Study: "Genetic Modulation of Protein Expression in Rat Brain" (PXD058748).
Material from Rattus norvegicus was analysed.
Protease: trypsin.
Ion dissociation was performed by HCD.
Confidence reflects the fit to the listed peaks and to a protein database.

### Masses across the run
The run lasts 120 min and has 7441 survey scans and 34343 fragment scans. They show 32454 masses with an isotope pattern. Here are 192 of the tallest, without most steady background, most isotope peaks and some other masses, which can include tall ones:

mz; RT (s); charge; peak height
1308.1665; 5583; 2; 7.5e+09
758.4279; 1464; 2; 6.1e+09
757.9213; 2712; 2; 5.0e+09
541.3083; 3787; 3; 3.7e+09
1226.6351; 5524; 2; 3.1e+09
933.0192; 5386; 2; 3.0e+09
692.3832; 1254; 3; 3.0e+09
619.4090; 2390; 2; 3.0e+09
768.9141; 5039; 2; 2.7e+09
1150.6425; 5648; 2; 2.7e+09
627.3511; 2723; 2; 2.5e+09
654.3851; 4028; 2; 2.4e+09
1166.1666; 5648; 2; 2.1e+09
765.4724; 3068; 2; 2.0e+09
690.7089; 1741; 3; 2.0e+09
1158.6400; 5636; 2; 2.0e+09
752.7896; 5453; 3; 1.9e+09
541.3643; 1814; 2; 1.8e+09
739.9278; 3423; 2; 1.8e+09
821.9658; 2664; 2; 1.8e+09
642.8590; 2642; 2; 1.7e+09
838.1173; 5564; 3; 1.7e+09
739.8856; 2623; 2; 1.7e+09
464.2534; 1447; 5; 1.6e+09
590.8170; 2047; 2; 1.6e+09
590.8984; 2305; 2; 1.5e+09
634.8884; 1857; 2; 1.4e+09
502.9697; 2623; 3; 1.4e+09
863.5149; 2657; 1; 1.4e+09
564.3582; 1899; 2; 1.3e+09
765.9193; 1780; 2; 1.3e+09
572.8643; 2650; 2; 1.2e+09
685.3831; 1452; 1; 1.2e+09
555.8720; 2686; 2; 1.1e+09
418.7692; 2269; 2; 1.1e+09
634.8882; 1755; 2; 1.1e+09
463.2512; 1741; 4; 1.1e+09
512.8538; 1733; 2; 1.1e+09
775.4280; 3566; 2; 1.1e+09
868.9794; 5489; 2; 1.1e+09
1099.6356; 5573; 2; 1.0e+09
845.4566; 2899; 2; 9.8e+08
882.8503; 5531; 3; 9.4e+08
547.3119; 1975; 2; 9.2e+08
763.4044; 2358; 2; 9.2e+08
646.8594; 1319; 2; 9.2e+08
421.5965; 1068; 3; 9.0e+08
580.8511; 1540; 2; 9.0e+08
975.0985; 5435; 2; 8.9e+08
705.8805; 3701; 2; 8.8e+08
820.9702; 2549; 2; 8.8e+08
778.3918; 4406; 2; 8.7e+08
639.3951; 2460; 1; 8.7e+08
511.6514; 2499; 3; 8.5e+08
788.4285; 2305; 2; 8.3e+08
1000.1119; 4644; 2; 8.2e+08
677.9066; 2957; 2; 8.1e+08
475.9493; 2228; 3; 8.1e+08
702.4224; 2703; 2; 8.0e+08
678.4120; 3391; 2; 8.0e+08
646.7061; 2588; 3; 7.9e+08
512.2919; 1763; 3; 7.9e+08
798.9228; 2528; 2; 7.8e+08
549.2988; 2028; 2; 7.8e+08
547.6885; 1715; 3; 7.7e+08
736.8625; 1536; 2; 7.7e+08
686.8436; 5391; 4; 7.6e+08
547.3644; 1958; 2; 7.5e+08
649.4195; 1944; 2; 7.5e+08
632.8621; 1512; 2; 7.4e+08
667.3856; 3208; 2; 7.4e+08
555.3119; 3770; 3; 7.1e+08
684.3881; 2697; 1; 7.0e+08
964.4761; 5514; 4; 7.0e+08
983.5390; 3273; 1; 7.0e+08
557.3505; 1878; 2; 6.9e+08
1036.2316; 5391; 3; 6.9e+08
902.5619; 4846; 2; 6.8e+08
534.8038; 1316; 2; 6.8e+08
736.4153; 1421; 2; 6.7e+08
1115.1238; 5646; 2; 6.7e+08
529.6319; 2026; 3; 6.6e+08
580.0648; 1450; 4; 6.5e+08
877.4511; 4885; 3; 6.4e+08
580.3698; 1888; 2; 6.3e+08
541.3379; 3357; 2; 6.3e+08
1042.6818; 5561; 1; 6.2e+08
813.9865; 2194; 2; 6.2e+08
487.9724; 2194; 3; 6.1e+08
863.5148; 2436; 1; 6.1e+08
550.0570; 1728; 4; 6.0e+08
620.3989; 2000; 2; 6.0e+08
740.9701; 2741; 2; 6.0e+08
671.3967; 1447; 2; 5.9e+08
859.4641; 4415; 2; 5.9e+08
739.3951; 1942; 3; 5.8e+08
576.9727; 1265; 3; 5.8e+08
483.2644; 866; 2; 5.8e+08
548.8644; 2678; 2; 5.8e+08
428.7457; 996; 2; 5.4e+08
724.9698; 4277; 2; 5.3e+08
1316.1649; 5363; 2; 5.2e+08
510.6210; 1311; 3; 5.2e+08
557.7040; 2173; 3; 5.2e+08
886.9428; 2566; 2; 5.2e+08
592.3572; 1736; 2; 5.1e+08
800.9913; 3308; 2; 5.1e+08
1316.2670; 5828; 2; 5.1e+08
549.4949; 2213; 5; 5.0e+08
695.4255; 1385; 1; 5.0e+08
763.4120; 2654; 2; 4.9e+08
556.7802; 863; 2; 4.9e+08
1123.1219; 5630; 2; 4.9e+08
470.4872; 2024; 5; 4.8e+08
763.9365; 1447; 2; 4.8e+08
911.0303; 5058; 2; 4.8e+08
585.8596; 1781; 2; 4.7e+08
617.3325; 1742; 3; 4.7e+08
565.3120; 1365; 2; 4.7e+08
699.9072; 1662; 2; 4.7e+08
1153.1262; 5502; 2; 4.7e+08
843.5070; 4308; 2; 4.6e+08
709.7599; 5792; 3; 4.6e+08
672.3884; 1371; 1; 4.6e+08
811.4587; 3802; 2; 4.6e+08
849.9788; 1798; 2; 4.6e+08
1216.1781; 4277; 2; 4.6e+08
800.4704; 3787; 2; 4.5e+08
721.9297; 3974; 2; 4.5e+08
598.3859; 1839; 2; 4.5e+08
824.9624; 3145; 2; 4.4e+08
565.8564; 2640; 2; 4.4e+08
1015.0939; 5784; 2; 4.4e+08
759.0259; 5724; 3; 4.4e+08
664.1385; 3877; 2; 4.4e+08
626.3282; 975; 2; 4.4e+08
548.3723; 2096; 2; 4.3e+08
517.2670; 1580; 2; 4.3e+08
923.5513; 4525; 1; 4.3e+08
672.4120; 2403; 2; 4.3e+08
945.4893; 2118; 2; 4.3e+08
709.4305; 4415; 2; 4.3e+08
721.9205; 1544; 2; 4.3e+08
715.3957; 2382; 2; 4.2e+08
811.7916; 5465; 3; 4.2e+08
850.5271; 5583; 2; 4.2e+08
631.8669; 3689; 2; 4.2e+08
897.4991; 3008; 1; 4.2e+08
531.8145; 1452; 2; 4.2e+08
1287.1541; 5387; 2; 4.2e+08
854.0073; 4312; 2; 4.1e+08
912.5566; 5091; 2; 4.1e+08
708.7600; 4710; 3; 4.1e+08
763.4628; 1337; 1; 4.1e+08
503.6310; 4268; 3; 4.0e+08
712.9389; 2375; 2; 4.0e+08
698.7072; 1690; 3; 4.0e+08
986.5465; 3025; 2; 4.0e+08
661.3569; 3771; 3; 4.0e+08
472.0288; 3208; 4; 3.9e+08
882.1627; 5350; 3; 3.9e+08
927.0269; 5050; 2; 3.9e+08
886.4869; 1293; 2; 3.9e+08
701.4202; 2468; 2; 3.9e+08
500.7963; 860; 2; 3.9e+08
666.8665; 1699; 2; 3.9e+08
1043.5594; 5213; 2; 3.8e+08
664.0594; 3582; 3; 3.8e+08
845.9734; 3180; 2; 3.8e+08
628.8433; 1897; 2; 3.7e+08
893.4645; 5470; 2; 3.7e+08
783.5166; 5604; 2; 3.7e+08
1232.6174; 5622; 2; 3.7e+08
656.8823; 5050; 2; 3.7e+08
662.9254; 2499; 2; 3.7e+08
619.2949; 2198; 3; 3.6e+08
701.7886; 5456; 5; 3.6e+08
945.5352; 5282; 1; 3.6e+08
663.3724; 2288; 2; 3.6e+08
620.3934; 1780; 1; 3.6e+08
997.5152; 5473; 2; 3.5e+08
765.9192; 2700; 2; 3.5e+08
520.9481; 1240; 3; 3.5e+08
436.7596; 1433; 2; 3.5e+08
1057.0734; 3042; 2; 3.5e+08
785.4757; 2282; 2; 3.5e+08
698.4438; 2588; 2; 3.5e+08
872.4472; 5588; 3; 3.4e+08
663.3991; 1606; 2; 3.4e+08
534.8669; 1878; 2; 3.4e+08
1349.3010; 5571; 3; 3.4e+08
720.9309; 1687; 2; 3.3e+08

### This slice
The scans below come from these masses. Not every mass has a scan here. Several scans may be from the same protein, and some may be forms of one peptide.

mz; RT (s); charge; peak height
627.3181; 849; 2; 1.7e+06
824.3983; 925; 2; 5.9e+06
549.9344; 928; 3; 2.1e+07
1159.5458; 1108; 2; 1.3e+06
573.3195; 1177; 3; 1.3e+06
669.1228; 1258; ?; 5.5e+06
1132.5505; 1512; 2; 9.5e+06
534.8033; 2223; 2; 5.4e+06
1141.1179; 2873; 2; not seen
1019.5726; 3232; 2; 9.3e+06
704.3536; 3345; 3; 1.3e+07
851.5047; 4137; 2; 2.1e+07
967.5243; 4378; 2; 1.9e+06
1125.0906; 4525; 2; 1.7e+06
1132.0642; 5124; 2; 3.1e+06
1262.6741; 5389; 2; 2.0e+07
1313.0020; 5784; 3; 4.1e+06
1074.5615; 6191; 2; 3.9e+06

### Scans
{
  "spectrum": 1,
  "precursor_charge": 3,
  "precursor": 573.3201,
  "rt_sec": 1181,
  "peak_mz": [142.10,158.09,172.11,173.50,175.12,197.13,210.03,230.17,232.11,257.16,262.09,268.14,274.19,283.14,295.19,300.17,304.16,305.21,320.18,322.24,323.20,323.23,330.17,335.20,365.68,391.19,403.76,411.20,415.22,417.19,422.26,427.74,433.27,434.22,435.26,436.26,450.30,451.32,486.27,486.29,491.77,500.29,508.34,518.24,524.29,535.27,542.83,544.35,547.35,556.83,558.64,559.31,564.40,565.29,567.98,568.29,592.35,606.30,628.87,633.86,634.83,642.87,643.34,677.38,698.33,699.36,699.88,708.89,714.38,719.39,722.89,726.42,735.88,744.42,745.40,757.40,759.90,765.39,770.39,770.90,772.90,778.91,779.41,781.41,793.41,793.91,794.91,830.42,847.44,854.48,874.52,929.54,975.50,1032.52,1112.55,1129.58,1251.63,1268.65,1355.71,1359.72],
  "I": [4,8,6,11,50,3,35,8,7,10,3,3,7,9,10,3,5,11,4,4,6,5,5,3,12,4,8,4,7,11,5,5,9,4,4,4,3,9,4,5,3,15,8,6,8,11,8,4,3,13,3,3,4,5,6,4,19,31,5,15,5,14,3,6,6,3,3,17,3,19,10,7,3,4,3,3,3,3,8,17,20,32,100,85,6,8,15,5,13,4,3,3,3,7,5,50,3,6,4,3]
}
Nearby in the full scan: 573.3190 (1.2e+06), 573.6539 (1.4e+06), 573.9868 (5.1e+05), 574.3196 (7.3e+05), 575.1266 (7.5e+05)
Annotated peaks:
158.09	y1-NH3
175.12	y1
257.16	y2-NH3
274.19	y2
283.14	internal PGQ
295.19	b2 2+
305.21	cleaved tag
335.20	b3-NH3 2+
411.20	internal PGQQ
415.22	y7-H2O 2+
417.19	y3-NH3
427.74	b5-NH3 2+
433.27	b1
434.22	y3
436.26	b5 2+
491.77	b6-NH3 2+
500.29	b6 2+
518.24	y4-NH3
535.27	y4
556.83	b7 2+
565.29	y10 2+
592.35	b8 2+
606.30	y5
633.86	b9-H2O 2+
634.83	y11-NH3 2+
642.87	b9 2+
643.34	y11 2+
719.39	y6
722.89	b10 2+
726.42	b4-NH3
830.42	y7-NH3
847.44	y7
854.48	b5-NH3
975.50	y8
1032.52	y9
1112.55	y10-NH3
1129.58	y10
1268.65	y11-NH3
Candidates:
1. [+304.2071]-QRPGQQIATC[+57.0215]VR [almost certain, 99%]
Source protein: Cold shock domain-containing protein E1 (Csde1, P18395)

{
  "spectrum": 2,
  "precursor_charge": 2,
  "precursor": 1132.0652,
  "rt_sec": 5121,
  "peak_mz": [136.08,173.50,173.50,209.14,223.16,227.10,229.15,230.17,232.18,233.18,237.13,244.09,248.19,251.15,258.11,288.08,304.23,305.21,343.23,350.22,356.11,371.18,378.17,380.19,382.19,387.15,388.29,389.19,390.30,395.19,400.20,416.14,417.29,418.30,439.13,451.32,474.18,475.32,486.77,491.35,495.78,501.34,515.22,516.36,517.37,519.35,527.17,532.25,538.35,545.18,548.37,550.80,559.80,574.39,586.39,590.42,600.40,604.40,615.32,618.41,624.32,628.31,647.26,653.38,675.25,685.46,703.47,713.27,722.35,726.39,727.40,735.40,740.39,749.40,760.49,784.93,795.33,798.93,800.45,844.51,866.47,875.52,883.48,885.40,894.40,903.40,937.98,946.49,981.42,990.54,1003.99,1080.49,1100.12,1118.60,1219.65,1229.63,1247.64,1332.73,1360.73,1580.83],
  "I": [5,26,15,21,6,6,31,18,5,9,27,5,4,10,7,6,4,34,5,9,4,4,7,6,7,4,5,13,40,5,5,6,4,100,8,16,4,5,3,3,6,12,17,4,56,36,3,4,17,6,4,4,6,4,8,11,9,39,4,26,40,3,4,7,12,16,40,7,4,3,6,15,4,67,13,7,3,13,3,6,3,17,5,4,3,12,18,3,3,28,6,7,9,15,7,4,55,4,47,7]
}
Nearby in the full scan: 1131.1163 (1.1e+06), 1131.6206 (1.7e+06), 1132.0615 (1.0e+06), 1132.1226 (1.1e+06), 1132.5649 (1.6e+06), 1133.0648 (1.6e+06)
Annotated peaks:
136.08	immonium Y
209.14	internal HV-CO
223.16	internal IH-CO
229.15	y2
237.13	internal HV
244.09	internal DQ
251.15	internal IH
258.11	internal QE
288.08	internal GDD
305.21	cleaved tag
350.22	internal IHV
371.18	y3-H2O
378.17	internal VYD
380.19	internal EIH
387.15	internal VGDD
389.19	y3
390.30	a1
400.20	internal HVY
416.14	internal GDDQ
418.30	b1
439.13	internal YDC[+57.0215]
515.22	internal HVYD
517.37	b2
586.39	b3-H2O
604.40	b3
685.46	b4-H2O
703.47	b4
740.39	b11-H2O 2+
749.40	b11 2+
760.49	b5
798.93	b12 2+
875.52	b6
903.40	y7
937.98	b14 2+
990.54	b7
1118.60	b8
1219.65	a9
1229.63	b9-H2O
1247.64	b9
1332.73	a10
1360.73	b10
Candidates:
1. [+304.2071]-IVSVGDDQEIHVYDC[+57.0215]PI [almost certain, 99%]
Source protein: Superkiller complex protein 8 (Skic8, Q4V7A0)

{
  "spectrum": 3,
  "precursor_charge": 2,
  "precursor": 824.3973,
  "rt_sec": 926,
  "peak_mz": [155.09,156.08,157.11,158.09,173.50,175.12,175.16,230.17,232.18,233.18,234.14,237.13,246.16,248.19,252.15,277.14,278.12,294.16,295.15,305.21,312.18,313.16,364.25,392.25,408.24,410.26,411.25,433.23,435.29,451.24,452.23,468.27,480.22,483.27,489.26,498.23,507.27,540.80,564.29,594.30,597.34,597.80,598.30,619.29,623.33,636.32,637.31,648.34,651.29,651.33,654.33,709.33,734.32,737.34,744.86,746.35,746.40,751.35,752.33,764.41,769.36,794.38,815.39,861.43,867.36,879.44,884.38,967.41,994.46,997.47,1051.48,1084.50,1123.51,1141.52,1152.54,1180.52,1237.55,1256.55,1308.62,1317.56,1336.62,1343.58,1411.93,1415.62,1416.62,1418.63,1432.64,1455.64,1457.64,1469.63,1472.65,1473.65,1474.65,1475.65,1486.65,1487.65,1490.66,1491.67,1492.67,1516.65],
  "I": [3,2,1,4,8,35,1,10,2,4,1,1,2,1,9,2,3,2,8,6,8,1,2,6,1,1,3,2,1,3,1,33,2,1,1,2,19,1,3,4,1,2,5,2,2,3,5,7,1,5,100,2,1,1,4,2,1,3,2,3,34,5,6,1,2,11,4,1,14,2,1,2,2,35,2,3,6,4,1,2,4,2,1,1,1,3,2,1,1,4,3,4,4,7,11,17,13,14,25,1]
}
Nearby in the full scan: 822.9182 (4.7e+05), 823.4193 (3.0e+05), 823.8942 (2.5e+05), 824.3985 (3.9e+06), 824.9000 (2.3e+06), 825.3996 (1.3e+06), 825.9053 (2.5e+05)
Annotated peaks:
157.11	y1-H2O
158.09	y1-NH3
175.12	y1
237.13	internal VH
294.16	internal GVH
295.15	y2-NH3
305.21	cleaved tag
312.18	y2
364.25	a1
392.25	b1
411.25	y3
451.24	y4-NH3
468.27	y4
489.26	b2-H2O
507.27	b2
564.29	b3
623.33	a4
636.32	y6-H2O
637.31	y6-NH3
651.33	b4
654.33	y6
737.34	b12 2+
746.40	b5-H2O
751.35	y7-H2O
752.33	y7-NH3
764.41	b5
769.36	y7
815.39	prec-H2O 2+
861.43	b6-H2O
867.36	y8-NH3
879.44	b6
884.38	y8
994.46	b7
997.47	y9
1051.48	b8
1084.50	y10
1123.51	y11-H2O
1141.52	y11
1152.54	a9
1180.52	b9
1237.55	b10
1256.55	y12
1308.62	a11
1336.62	b11
Candidates:
1. [+304.2071]-SDGSLDDGEGVHR [almost certain, 99%]
Source protein: Serine incorporator 1 (Serinc1, Q7TNK0)

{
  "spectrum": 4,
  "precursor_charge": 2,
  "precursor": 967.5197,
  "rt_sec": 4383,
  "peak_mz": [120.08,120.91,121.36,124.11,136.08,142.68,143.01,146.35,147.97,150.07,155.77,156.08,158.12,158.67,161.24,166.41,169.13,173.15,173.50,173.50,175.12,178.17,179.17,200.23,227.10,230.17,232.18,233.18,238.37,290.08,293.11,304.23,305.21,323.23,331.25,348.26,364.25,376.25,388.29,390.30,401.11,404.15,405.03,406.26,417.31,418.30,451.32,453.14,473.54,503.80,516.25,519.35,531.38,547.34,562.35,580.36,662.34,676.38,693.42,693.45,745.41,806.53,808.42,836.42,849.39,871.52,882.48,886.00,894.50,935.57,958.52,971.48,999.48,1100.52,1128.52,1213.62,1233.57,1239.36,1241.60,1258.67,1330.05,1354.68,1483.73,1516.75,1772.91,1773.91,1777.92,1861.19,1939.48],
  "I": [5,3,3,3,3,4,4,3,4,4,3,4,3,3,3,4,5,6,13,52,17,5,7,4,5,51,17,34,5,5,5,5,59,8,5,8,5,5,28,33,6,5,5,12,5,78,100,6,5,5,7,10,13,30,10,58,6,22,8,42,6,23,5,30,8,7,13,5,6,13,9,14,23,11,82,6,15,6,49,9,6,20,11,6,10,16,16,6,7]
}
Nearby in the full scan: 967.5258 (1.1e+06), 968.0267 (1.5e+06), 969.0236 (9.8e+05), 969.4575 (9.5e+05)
Annotated peaks:
136.08	immonium Y
290.08	internal EC[+57.0215]
293.11	internal YE
305.21	cleaved tag
390.30	a1
418.30	b1
451.32	y1
453.14	internal EC[+57.0215]Y
519.35	a2
547.34	b2
562.35	y2-H2O
580.36	y2
676.38	b3
693.45	y3
806.53	y4
808.42	a4
836.42	b4
935.57	y5
958.52	prec-H2O 2+
971.48	a5
999.48	b5
1100.52	a6
1128.52	b6
1213.62	a7
1241.60	b7
1258.67	y7
1354.68	b8
1483.73	b9
1516.75	y9
Candidates:
1. [+304.2071]-LEEC[+57.0215]YEIIEK[+304.2071] [highly likely, 90%]
Source protein: Phospholipid-transporting ATPase (Atp8a2, A0A8I5ZQP3)

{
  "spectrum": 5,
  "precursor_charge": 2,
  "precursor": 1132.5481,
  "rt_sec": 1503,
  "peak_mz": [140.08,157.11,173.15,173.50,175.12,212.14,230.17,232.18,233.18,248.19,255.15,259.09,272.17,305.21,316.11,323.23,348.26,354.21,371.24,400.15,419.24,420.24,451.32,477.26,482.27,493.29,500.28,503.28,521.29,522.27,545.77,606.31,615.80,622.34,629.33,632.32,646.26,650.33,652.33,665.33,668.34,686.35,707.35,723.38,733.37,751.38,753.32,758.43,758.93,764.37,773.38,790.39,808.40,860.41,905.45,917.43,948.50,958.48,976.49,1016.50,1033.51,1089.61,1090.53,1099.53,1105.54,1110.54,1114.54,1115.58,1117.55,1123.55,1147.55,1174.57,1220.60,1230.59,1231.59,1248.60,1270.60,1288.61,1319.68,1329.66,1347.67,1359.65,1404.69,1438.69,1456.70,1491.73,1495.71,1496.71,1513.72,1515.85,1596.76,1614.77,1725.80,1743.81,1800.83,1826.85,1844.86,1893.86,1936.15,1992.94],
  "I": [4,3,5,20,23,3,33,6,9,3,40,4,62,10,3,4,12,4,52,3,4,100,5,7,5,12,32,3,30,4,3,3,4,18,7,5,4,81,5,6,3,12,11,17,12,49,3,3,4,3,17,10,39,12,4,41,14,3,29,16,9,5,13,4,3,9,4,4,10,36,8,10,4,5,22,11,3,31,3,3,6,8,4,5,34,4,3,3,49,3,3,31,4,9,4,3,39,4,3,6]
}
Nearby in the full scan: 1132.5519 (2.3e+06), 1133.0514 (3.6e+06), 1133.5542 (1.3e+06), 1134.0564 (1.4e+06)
Annotated peaks:
157.11	y1-H2O
175.12	y1
255.15	y2-NH3
259.09	internal EE
272.17	y2
305.21	cleaved tag
316.11	internal GEE
354.21	y3-NH3
371.24	y3
420.24	b1
482.27	y4-H2O
493.29	a2
500.28	y4
503.28	b2-H2O
521.29	b2
622.34	a3
629.33	y5
632.32	b3-H2O
650.33	b3
668.34	y6-H2O
686.35	y6
723.38	a4
733.37	b4-H2O
751.38	b4
773.38	y7
790.39	b5-H2O
808.40	b5
860.41	y8
905.45	b6
917.43	y9
948.50	a7
958.48	b7-H2O
976.49	b7
1016.50	y10
1033.51	b8
1090.53	b9
1099.53	y11-H2O
1117.55	y11
1123.55	prec-H2O 2+
1147.55	b10
1174.57	y12
1220.60	a11
1230.59	b11-H2O
1231.59	y13
1248.60	b11
1270.60	y14-H2O
1288.61	y14
1319.68	a12
1329.66	b12-H2O
1347.67	b12
1359.65	y15
1404.69	b13
1438.69	y16-H2O
1456.70	y16
1491.73	b14
1495.71	y17-H2O
1496.71	y17-NH3
1513.72	y17
1596.76	y18-H2O
1614.77	y18
1725.80	y19-H2O
1743.81	y19
1826.85	y20-H2O
1844.86	y20
1893.86	b18
1992.94	b19
Candidates:
1. [+304.2071]-DTETGPAGGGTVGSSGEEVPR [almost certain, 99%]
Source protein: MTSS I-BAR domain containing 2 (Mtss2, D4A3S6)

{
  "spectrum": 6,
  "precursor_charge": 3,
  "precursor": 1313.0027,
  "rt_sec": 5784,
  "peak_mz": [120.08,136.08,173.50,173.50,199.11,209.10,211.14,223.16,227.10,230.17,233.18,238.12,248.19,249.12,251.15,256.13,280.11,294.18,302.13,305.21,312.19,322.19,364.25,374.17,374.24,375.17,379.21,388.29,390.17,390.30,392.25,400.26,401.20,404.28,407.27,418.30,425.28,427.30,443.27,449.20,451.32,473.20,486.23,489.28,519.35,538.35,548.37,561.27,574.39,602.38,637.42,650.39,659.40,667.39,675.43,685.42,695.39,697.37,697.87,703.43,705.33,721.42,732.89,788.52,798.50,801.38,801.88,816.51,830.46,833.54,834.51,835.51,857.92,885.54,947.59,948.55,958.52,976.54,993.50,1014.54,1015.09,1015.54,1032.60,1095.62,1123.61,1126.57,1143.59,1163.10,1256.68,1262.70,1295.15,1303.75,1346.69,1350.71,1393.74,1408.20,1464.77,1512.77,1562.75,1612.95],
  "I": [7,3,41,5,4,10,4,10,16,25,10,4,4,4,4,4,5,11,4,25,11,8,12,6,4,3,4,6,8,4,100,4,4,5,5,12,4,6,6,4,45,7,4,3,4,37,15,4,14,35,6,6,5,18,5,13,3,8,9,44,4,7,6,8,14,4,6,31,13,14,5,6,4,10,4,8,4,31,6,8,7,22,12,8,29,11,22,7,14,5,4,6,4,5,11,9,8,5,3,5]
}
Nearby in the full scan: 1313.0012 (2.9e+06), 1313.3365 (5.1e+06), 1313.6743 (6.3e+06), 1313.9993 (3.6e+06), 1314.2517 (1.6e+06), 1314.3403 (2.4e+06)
Annotated peaks:
120.08	immonium F
136.08	immonium Y
199.11	internal PE-CO
209.10	internal AH
211.14	internal PL
223.16	internal HI-CO
227.10	internal PE
238.12	internal TGP-H2O
249.12	internal FT
251.15	internal HI
256.13	internal TGP
294.18	internal PLT-H2O
302.13	internal TEA
305.21	cleaved tag
312.19	internal PLT
322.19	internal AHI
364.25	a1
374.17	internal FPE
375.17	internal TIC[+57.0215]
379.21	internal HIQ
390.17	internal PEY
392.25	b1
401.20	internal TEAV
425.28	internal PLTI
449.20	internal AFTE
451.32	y1
538.35	y2
574.39	a3
602.38	b3
667.39	y3
675.43	a4
685.42	b4-H2O
697.37	y9 2+
697.87	y9 2+ M+1
703.43	b4
732.89	y10 2+
788.52	a5
798.50	b5-H2O
816.51	b5
830.46	y4
948.55	a6
958.52	y5
976.54	b6
1015.54	y6
1095.62	a7
1123.61	b7
1126.57	y7-NH3
1143.59	y7
1256.68	y8
1393.74	y9
1464.77	y10
1512.77	b10
Candidates:
1. [+304.2071]-SPLTIC[+57.0215]FPEYTGPSAFTEAVAHIQGQYESK[+304.2071] [almost certain, 99%]
Source protein: a variant or close relative of Guanine nucleotide-binding protein G(o) subunit alpha (Gnao1, P59215)

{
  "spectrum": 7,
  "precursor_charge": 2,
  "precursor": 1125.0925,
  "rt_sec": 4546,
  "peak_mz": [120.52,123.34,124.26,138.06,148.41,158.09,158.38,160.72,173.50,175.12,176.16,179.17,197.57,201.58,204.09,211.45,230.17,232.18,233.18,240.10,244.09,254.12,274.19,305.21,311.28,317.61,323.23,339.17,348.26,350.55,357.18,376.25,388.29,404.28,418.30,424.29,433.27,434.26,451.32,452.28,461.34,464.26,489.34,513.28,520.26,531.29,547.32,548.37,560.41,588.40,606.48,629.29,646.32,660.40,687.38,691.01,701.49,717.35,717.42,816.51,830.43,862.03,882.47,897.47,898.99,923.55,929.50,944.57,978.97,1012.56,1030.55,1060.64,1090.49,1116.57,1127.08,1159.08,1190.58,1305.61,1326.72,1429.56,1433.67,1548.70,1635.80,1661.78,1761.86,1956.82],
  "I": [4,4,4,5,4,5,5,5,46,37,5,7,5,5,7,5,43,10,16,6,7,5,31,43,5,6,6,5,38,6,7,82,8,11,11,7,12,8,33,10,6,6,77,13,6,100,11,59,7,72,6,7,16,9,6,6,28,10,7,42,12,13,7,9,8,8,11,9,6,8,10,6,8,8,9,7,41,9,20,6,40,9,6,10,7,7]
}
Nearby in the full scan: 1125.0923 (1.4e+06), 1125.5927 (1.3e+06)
Annotated peaks:
158.09	y1-NH3
175.12	y1
244.09	internal DQ
274.19	y2
305.21	cleaved tag
348.26	a1
357.18	internal LDQ
376.25	b1
461.34	a2
489.34	b2
513.28	y4-H2O
531.29	y4
560.41	a3
588.40	b3
629.29	y5-NH3
646.32	y5
701.49	b4
717.35	y6
816.51	b5
830.43	y7
929.50	y8
944.57	b6
1030.55	y9
1116.57	prec-NH3 2+
1190.58	y10
1305.61	y11
1433.67	y12
1548.70	y13
1661.78	y14
Candidates:
1. [+304.2071]-ALVLDQDC[+57.0215]TVLADQEVR [almost certain, 99%]
Source protein: Regulator of G-protein signaling 14 (Rgs14, O08773)

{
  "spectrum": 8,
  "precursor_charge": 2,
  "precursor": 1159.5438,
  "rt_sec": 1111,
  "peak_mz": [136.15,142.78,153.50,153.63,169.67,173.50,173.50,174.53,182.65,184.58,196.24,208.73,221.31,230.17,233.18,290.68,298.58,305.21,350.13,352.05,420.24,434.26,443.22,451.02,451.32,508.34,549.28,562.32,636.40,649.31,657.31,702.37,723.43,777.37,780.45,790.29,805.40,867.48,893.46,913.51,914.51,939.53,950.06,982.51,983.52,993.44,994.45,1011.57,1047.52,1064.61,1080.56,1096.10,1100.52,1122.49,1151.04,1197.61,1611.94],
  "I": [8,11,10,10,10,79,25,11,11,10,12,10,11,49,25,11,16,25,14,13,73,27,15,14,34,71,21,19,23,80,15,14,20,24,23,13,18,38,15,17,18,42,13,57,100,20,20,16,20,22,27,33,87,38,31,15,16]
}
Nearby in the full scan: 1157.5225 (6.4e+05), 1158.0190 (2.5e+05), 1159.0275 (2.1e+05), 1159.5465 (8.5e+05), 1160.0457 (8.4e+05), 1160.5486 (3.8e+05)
Annotated peaks:
305.21	cleaved tag
420.24	b1
451.32	y1
508.34	y2
636.40	y3
649.31	b3
723.43	y4
777.37	b5
780.45	y5
867.48	y6
993.44	b7
994.45	b7 M+1
1122.49	b8
Candidates:
1. [+304.2071]-DNDGASEEAEESGSQGK[+304.2071] [almost certain, 99%]
Source protein: protein-serine/threonine phosphatase (Ppm1b, A0A0G2K7Q5)

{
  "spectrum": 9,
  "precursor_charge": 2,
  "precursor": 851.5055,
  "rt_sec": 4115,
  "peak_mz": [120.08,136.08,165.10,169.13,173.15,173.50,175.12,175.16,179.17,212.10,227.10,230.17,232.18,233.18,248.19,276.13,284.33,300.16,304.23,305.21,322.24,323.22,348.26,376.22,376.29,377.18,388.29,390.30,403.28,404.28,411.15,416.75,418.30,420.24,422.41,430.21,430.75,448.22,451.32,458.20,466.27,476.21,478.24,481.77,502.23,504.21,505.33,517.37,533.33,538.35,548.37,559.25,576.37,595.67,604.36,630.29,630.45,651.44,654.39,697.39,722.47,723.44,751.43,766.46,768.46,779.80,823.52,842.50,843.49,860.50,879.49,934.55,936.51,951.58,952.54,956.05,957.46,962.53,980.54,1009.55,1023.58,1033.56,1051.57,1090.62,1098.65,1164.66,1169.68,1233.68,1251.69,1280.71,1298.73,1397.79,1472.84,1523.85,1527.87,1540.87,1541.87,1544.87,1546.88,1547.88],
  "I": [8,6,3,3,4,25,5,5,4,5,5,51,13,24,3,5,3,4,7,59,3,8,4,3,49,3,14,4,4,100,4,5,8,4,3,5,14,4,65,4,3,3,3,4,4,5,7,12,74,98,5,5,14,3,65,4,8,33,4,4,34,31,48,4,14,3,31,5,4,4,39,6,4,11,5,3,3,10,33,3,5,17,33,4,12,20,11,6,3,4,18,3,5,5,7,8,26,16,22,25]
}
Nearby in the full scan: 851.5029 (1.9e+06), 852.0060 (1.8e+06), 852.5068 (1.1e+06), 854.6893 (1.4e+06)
Annotated peaks:
120.08	immonium F
276.13	internal FQ
305.21	cleaved tag
376.29	a1
377.18	internal FQT
404.28	b1
448.22	internal AFQT
451.32	y1
476.21	internal EAFQ
505.33	a2
533.33	b2
538.35	y2
576.37	a3
604.36	b3
651.44	y3
722.47	y4
723.44	a4
751.43	b4
823.52	y5
842.50	prec-H2O 2+
879.49	b5
934.55	y6-NH3
951.58	y6
952.54	a6
962.53	b6-H2O
980.54	b6
1023.58	a7
1033.56	b7-H2O
1051.57	b7
1098.65	y7
1164.66	b8
1169.68	y8
1233.68	b9-H2O
1251.69	b9
1280.71	y9-H2O
1298.73	y9
Candidates:
1. [+304.2071]-VEAFQTAISK[+304.2071] [almost certain, 99%]
Source protein: Proteasome activator complex subunit 2 (Psme2, Q63798)

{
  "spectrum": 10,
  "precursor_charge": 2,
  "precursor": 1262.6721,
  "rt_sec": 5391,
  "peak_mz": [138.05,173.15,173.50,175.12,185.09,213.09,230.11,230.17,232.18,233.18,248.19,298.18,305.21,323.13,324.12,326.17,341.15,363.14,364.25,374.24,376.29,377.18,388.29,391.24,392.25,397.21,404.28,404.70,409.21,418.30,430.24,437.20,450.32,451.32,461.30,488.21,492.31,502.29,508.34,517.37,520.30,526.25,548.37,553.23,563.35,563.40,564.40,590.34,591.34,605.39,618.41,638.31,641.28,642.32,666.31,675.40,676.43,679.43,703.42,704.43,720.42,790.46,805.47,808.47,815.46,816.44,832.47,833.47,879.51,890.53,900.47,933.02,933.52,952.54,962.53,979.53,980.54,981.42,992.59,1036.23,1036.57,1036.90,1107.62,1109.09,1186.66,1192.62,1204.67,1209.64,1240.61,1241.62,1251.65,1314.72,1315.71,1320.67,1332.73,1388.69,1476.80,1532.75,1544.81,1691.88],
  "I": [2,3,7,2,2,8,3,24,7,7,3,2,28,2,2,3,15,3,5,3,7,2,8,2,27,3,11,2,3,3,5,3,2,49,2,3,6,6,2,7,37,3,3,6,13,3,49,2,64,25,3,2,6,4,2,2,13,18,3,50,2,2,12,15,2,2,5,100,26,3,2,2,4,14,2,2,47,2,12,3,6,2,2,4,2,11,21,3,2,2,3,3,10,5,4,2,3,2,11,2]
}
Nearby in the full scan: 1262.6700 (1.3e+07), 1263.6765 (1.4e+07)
Annotated peaks:
185.09	internal PD-CO
213.09	internal PD
305.21	cleaved tag
326.17	internal PDI
341.15	internal PDQ
364.25	a1
392.25	b1
397.21	internal PDIA
451.32	y1
488.21	internal FPDQ
492.31	a2
502.29	b2-H2O
520.30	b2
526.25	internal PDIAE
553.23	internal PDQPD
563.35	a3
564.40	y2
591.34	b3
641.28	internal PDIAED
666.31	internal PDQPDI
676.43	a4
679.43	y3
704.43	b4
790.46	y4-H2O
805.47	a5
808.47	y4
815.46	b5-H2O
816.44	b5-NH3
833.47	b5
879.51	y5
952.54	a6
962.53	b6-H2O
980.54	b6
992.59	y6
1107.62	y7
1186.66	y8-H2O
1192.62	b8
1204.67	y8
1314.72	y9-H2O
1315.71	y9-NH3
1320.67	b9
1332.73	y9
1532.75	b11
1544.81	y11
1691.88	y12
Candidates:
1. [+304.2071]-SQALEFPDQPDIAEDLK[+304.2071] [almost certain, 99%]
Source protein: Calcium/calmodulin-dependent protein kinase kinase 2 (Camkk2, O88831)

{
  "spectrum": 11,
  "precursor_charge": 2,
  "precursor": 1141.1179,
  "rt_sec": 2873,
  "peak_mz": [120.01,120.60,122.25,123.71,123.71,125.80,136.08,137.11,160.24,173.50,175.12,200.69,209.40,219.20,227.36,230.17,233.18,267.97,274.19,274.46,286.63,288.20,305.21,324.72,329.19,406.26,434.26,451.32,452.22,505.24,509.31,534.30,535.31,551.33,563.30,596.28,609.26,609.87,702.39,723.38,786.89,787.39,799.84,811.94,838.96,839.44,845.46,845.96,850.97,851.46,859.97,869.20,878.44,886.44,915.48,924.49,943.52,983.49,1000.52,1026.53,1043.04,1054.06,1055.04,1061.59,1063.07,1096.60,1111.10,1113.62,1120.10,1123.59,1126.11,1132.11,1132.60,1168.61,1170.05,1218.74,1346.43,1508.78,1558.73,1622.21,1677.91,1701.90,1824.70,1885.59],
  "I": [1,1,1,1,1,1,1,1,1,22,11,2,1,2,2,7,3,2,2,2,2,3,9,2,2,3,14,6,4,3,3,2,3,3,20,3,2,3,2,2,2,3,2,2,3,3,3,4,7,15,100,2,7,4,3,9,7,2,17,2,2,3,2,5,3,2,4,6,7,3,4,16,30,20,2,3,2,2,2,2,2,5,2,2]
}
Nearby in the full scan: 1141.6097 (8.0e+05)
Annotated peaks:
136.08	immonium Y
175.12	y1
305.21	cleaved tag
406.26	a1
434.26	b1
452.22	y4
535.31	a2
551.33	internal PPSLR
563.30	b2
596.28	y6
850.97	y17-H2O 2+
851.46	y17-NH3 2+
859.97	y17 2+
886.44	y9-NH3
915.48	y18-H2O 2+
924.49	y18 2+
983.49	y10-NH3
1000.52	y10
1054.06	b18 2+
1096.60	b7-NH3
1113.62	b7
1132.11	prec-H2O 2+
1132.60	prec-NH3 2+
1168.61	y12
1701.90	y17-NH3
Candidates:
1. [+304.2071]-EEPPSLRPAPPPISGGGYR [highly likely, 90%]
Source protein: Fibrinogen beta chain (Fgb, P14480)

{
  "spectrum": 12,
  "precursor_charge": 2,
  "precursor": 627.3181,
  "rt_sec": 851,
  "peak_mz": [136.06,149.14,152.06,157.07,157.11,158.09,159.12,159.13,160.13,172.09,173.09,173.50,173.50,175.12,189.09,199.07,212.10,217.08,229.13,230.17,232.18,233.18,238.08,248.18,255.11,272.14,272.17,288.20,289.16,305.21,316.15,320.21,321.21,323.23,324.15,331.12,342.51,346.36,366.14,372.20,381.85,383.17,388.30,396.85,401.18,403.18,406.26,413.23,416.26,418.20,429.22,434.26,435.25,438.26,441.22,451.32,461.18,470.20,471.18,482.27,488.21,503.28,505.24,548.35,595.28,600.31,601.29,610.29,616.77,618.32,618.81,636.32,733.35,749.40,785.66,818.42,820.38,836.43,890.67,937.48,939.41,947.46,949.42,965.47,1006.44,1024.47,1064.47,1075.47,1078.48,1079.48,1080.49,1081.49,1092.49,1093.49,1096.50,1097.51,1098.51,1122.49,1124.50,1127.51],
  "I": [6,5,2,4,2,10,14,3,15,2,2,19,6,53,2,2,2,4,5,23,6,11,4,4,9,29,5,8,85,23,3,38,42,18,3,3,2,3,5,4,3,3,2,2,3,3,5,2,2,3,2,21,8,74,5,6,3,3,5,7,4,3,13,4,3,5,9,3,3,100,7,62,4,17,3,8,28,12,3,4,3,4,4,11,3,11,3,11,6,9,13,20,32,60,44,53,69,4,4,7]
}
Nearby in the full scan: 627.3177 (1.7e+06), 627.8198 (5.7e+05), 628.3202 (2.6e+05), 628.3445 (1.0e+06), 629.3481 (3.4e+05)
Annotated peaks:
157.11	y1-H2O
158.09	y1-NH3
175.12	y1
272.14	y2-NH3
289.16	y2
305.21	cleaved tag
316.15	internal SDI
331.12	internal SEN
401.18	y3-NH3
403.18	internal SDIS
406.26	a1
418.20	y3
434.26	b1
488.21	y4-NH3
503.28	b2-H2O
505.24	y4
600.31	y5-H2O
601.29	y5-NH3
618.32	y5
618.81	prec-NH3 2+
636.32	b3
733.35	y6
749.40	b4
818.42	b5-H2O
820.38	y7
836.43	b5
937.48	a6
947.46	b6-H2O
965.47	b6
Candidates:
1. [+304.2071]-ESDISENR [almost certain, 99%]
Source protein: Trimethylguanosine synthase (Tgs1, P85107)

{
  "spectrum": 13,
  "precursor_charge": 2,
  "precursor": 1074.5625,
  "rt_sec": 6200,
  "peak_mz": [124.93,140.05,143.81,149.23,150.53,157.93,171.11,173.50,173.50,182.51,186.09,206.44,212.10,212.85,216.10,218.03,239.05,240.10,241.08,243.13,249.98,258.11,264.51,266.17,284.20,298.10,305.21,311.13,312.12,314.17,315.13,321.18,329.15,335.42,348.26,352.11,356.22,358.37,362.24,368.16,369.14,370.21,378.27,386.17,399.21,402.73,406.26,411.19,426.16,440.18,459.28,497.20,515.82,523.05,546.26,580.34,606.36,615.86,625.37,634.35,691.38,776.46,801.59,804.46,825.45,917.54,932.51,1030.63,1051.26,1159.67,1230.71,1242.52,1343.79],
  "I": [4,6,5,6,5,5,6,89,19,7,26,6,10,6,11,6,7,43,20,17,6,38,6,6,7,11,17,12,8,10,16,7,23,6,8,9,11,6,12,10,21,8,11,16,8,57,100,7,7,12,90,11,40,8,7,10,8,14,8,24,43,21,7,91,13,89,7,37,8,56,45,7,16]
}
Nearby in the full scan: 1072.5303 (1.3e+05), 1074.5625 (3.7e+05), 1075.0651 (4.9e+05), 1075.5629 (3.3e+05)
Annotated peaks:
216.10	y3-H2O
240.10	internal EAG-H2O
258.11	internal EAG
284.20	internal GLL
305.21	cleaved tag
311.13	internal QEA-H2O
314.17	internal LEA
315.13	internal GQE
329.15	internal QEA
356.22	internal LLE
368.16	internal QEQ-H2O
370.21	internal ALGQ
378.27	a1
386.17	internal QEQ
399.21	internal PMGL
406.26	b1
606.36	a3
625.37	internal PMGLLL
634.35	b3
691.38	b4
776.46	a5
804.46	b5
917.54	b6
1030.63	b7
1159.67	b8
1230.71	b9
1343.79	b10
Candidates:
1. [+304.2071]-TPMGLLLEALGQEQEAGS [almost certain, 99%]
Source protein: PRA1 family protein (Praf2, A0A0G2JTX2)

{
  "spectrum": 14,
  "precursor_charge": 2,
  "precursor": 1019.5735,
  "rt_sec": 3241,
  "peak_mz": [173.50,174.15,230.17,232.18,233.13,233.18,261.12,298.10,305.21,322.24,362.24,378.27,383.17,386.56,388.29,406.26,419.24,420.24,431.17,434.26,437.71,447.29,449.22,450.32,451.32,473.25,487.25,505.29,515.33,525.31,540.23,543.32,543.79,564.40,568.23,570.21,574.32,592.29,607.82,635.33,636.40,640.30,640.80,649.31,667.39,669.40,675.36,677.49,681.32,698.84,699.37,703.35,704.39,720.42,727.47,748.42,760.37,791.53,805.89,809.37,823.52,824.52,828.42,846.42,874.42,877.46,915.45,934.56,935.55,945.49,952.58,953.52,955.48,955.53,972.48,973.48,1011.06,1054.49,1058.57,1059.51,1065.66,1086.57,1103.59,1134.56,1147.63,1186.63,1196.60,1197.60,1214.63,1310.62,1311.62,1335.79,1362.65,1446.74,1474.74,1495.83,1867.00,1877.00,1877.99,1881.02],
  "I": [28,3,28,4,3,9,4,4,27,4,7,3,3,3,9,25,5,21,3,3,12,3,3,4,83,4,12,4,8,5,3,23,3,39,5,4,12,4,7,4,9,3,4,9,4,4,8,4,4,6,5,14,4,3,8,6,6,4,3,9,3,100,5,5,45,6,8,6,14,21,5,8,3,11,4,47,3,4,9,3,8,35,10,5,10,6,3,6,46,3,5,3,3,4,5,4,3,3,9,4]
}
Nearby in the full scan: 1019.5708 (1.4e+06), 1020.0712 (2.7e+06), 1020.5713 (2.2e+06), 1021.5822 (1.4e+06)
Annotated peaks:
233.13	internal PY-CO
261.12	internal PY
298.10	internal HC[+57.0215]
305.21	cleaved tag
378.27	a1
406.26	b1
431.17	internal C[+57.0215]GNV
451.32	y1
487.25	b6 2+
515.33	a2
525.31	b2-H2O
543.32	b2
543.79	b7 2+
564.40	y2
607.82	b8 2+
675.36	a3
703.35	b3
727.47	y3
748.42	y10 2+
760.37	b4
824.52	y4
846.42	a5
874.42	b5
935.55	y5-NH3
945.49	a6
952.58	y5
955.48	b6-H2O
973.48	b6
1011.06	prec-NH3 2+
1058.57	a7
1065.66	y6
1086.57	b7
1186.63	a8
1197.60	b8-NH3
1214.63	b8
1335.79	y9
1446.74	a10
1474.74	b10
1495.83	y10
Candidates:
1. [+304.2071]-THC[+57.0215]GNVLQPYLK[+304.2071] [almost certain, 99%]
Source protein: Phytanoyl-CoA hydroxylase-interacting protein (Phyhip, Q568Z9)

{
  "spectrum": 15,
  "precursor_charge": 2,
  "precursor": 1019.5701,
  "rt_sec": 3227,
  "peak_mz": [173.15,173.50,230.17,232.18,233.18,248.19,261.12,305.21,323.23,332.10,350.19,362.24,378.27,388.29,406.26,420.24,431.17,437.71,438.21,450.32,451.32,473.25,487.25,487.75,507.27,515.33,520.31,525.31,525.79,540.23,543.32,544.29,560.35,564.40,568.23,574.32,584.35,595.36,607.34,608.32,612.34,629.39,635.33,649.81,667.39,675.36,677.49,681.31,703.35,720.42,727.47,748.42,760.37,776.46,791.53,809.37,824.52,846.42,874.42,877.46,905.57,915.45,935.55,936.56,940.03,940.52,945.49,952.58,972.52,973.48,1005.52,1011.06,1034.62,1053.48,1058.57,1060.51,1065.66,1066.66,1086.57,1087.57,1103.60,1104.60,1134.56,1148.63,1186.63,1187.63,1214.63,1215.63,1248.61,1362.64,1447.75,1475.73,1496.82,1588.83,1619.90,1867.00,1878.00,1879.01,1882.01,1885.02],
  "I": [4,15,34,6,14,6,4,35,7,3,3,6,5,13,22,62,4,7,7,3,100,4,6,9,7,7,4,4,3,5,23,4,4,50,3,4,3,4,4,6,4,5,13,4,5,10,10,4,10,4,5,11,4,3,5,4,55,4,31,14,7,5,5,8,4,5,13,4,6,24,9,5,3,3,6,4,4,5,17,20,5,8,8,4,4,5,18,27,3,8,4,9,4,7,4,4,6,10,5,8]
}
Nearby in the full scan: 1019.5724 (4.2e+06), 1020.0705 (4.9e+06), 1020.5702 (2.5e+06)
Same precursor as scan 14 and at about the same time. Shared peaks include scan 14's b8, y1, y2, y3, y4, y5, y6 and y10 2+.
Annotated peaks:
261.12	internal PY
305.21	cleaved tag
332.10	internal C[+57.0215]GN
378.27	a1
406.26	b1
431.17	internal C[+57.0215]GNV
451.32	y1
487.25	b6 2+
515.33	a2
525.31	b2-H2O
543.32	b2
564.40	y2
675.36	a3
703.35	b3
727.47	y3
748.42	y10 2+
760.37	b4
824.52	y4
846.42	a5
874.42	b5
935.55	y5-NH3
945.49	a6
952.58	y5
973.48	b6
1011.06	prec-NH3 2+
1058.57	a7
1065.66	y6
1066.66	y6 M+1
1086.57	b7
1087.57	b7 M+1
1186.63	a8
1187.63	a8 M+1
1214.63	b8
1215.63	b8 M+1
Candidates:
1. [+304.2071]-THC[+57.0215]GNVLQPYLK[+304.2071] [almost certain, 99%]
Source protein: Phytanoyl-CoA hydroxylase-interacting protein (Phyhip, Q568Z9)

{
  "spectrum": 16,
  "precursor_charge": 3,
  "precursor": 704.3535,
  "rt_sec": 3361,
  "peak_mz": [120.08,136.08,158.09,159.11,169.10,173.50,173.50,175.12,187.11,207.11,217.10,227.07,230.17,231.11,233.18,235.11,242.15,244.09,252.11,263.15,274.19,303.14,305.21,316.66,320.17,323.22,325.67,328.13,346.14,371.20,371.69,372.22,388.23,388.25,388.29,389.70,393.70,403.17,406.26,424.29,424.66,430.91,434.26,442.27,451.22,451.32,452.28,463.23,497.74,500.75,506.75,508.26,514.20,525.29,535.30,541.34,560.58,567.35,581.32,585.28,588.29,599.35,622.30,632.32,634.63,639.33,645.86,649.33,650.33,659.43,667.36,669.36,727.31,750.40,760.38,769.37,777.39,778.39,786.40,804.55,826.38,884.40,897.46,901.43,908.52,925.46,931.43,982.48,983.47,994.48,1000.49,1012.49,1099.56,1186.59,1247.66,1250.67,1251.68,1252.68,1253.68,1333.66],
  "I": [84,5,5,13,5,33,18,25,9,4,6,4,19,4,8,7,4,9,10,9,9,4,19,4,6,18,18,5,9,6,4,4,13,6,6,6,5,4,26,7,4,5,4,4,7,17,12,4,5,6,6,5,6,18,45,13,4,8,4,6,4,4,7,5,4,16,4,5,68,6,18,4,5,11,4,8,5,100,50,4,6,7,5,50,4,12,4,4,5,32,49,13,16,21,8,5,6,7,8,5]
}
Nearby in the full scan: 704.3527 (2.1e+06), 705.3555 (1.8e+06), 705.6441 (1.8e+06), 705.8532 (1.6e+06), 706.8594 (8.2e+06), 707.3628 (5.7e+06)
Annotated peaks:
120.08	immonium F
158.09	y1-NH3
159.11	internal SV-CO
169.10	internal SV-H2O
175.12	y1
187.11	internal SV
207.11	internal FS-CO
217.10	internal FS-H2O
235.11	internal FS
244.09	internal DQ
252.11	internal NH
263.15	y4 2+
274.19	y2
305.21	cleaved tag
320.17	y5 2+
371.20	y3-NH3
388.23	y3
393.70	y6 2+
406.26	b1
451.22	y7 2+
500.75	y8 2+
508.26	y4-NH3
514.20	internal DFNH
525.29	y4
535.30	b2
622.30	y5-NH3
632.32	b3-H2O
639.33	y5
650.33	b3
750.40	a4
760.38	b4-H2O
769.37	y6-NH3
778.39	b4
786.40	y6
884.40	y7-NH3
897.46	a5
901.43	y7
925.46	b5
982.48	y8-H2O
983.47	y8-NH3
994.48	b6-H2O
1000.49	y8
1012.49	b6
1099.56	y9
1186.59	y10
1333.66	y11
Candidates:
1. [+304.2071]-TEDQFSVVDFNHNVR [almost certain, 99%]
Source protein: Inter-alpha-trypsin inhibitor heavy chain 2 (Itih2, A0A8I5ZVC4)

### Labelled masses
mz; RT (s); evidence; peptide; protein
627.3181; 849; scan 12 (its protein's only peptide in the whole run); [+304.2071]-ESDISENR; Tgs1 (rests on one peptide)
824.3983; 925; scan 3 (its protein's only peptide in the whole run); [+304.2071]-SDGSLDDGEGVHR; Serinc1 (rests on one peptide)
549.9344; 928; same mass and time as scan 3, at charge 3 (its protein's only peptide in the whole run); [+304.2071]-SDGSLDDGEGVHR; Serinc1 (rests on one peptide)
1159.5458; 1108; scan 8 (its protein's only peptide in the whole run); [+304.2071]-DNDGASEEAEESGSQGK[+304.2071]; Ppm1b (rests on one peptide)
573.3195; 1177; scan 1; [+304.2071]-QRPGQQIATC[+57.0215]VR; Csde1
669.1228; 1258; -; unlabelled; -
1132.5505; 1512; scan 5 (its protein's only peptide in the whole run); [+304.2071]-DTETGPAGGGTVGSSGEEVPR; Mtss2 (rests on one peptide)
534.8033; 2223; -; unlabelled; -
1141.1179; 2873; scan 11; [+304.2071]-EEPPSLRPAPPPISGGGYR; Fgb
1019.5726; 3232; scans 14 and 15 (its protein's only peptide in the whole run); [+304.2071]-THC[+57.0215]GNVLQPYLK[+304.2071]; Phyhip (rests on one peptide)
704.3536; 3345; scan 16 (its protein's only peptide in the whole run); [+304.2071]-TEDQFSVVDFNHNVR; Itih2 (rests on one peptide)
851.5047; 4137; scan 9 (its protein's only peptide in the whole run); [+304.2071]-VEAFQTAISK[+304.2071]; Psme2 (rests on one peptide)
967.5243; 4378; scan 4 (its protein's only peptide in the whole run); [+304.2071]-LEEC[+57.0215]YEIIEK[+304.2071]; Atp8a2 (rests on one peptide)
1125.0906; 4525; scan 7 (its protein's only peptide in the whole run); [+304.2071]-ALVLDQDC[+57.0215]TVLADQEVR; Rgs14 (rests on one peptide)
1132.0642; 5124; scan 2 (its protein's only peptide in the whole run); [+304.2071]-IVSVGDDQEIHVYDC[+57.0215]PI; Skic8 (rests on one peptide)
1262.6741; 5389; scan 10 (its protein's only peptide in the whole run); [+304.2071]-SQALEFPDQPDIAEDLK[+304.2071]; Camkk2 (rests on one peptide)
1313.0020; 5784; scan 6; [+304.2071]-SPLTIC[+57.0215]FPEYTGPSAFTEAVAHIQGQYESK[+304.2071]; a variant or close relative of Gnao1
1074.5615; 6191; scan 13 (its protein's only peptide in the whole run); [+304.2071]-TPMGLLLEALGQEQEAGS; Praf2 (rests on one peptide)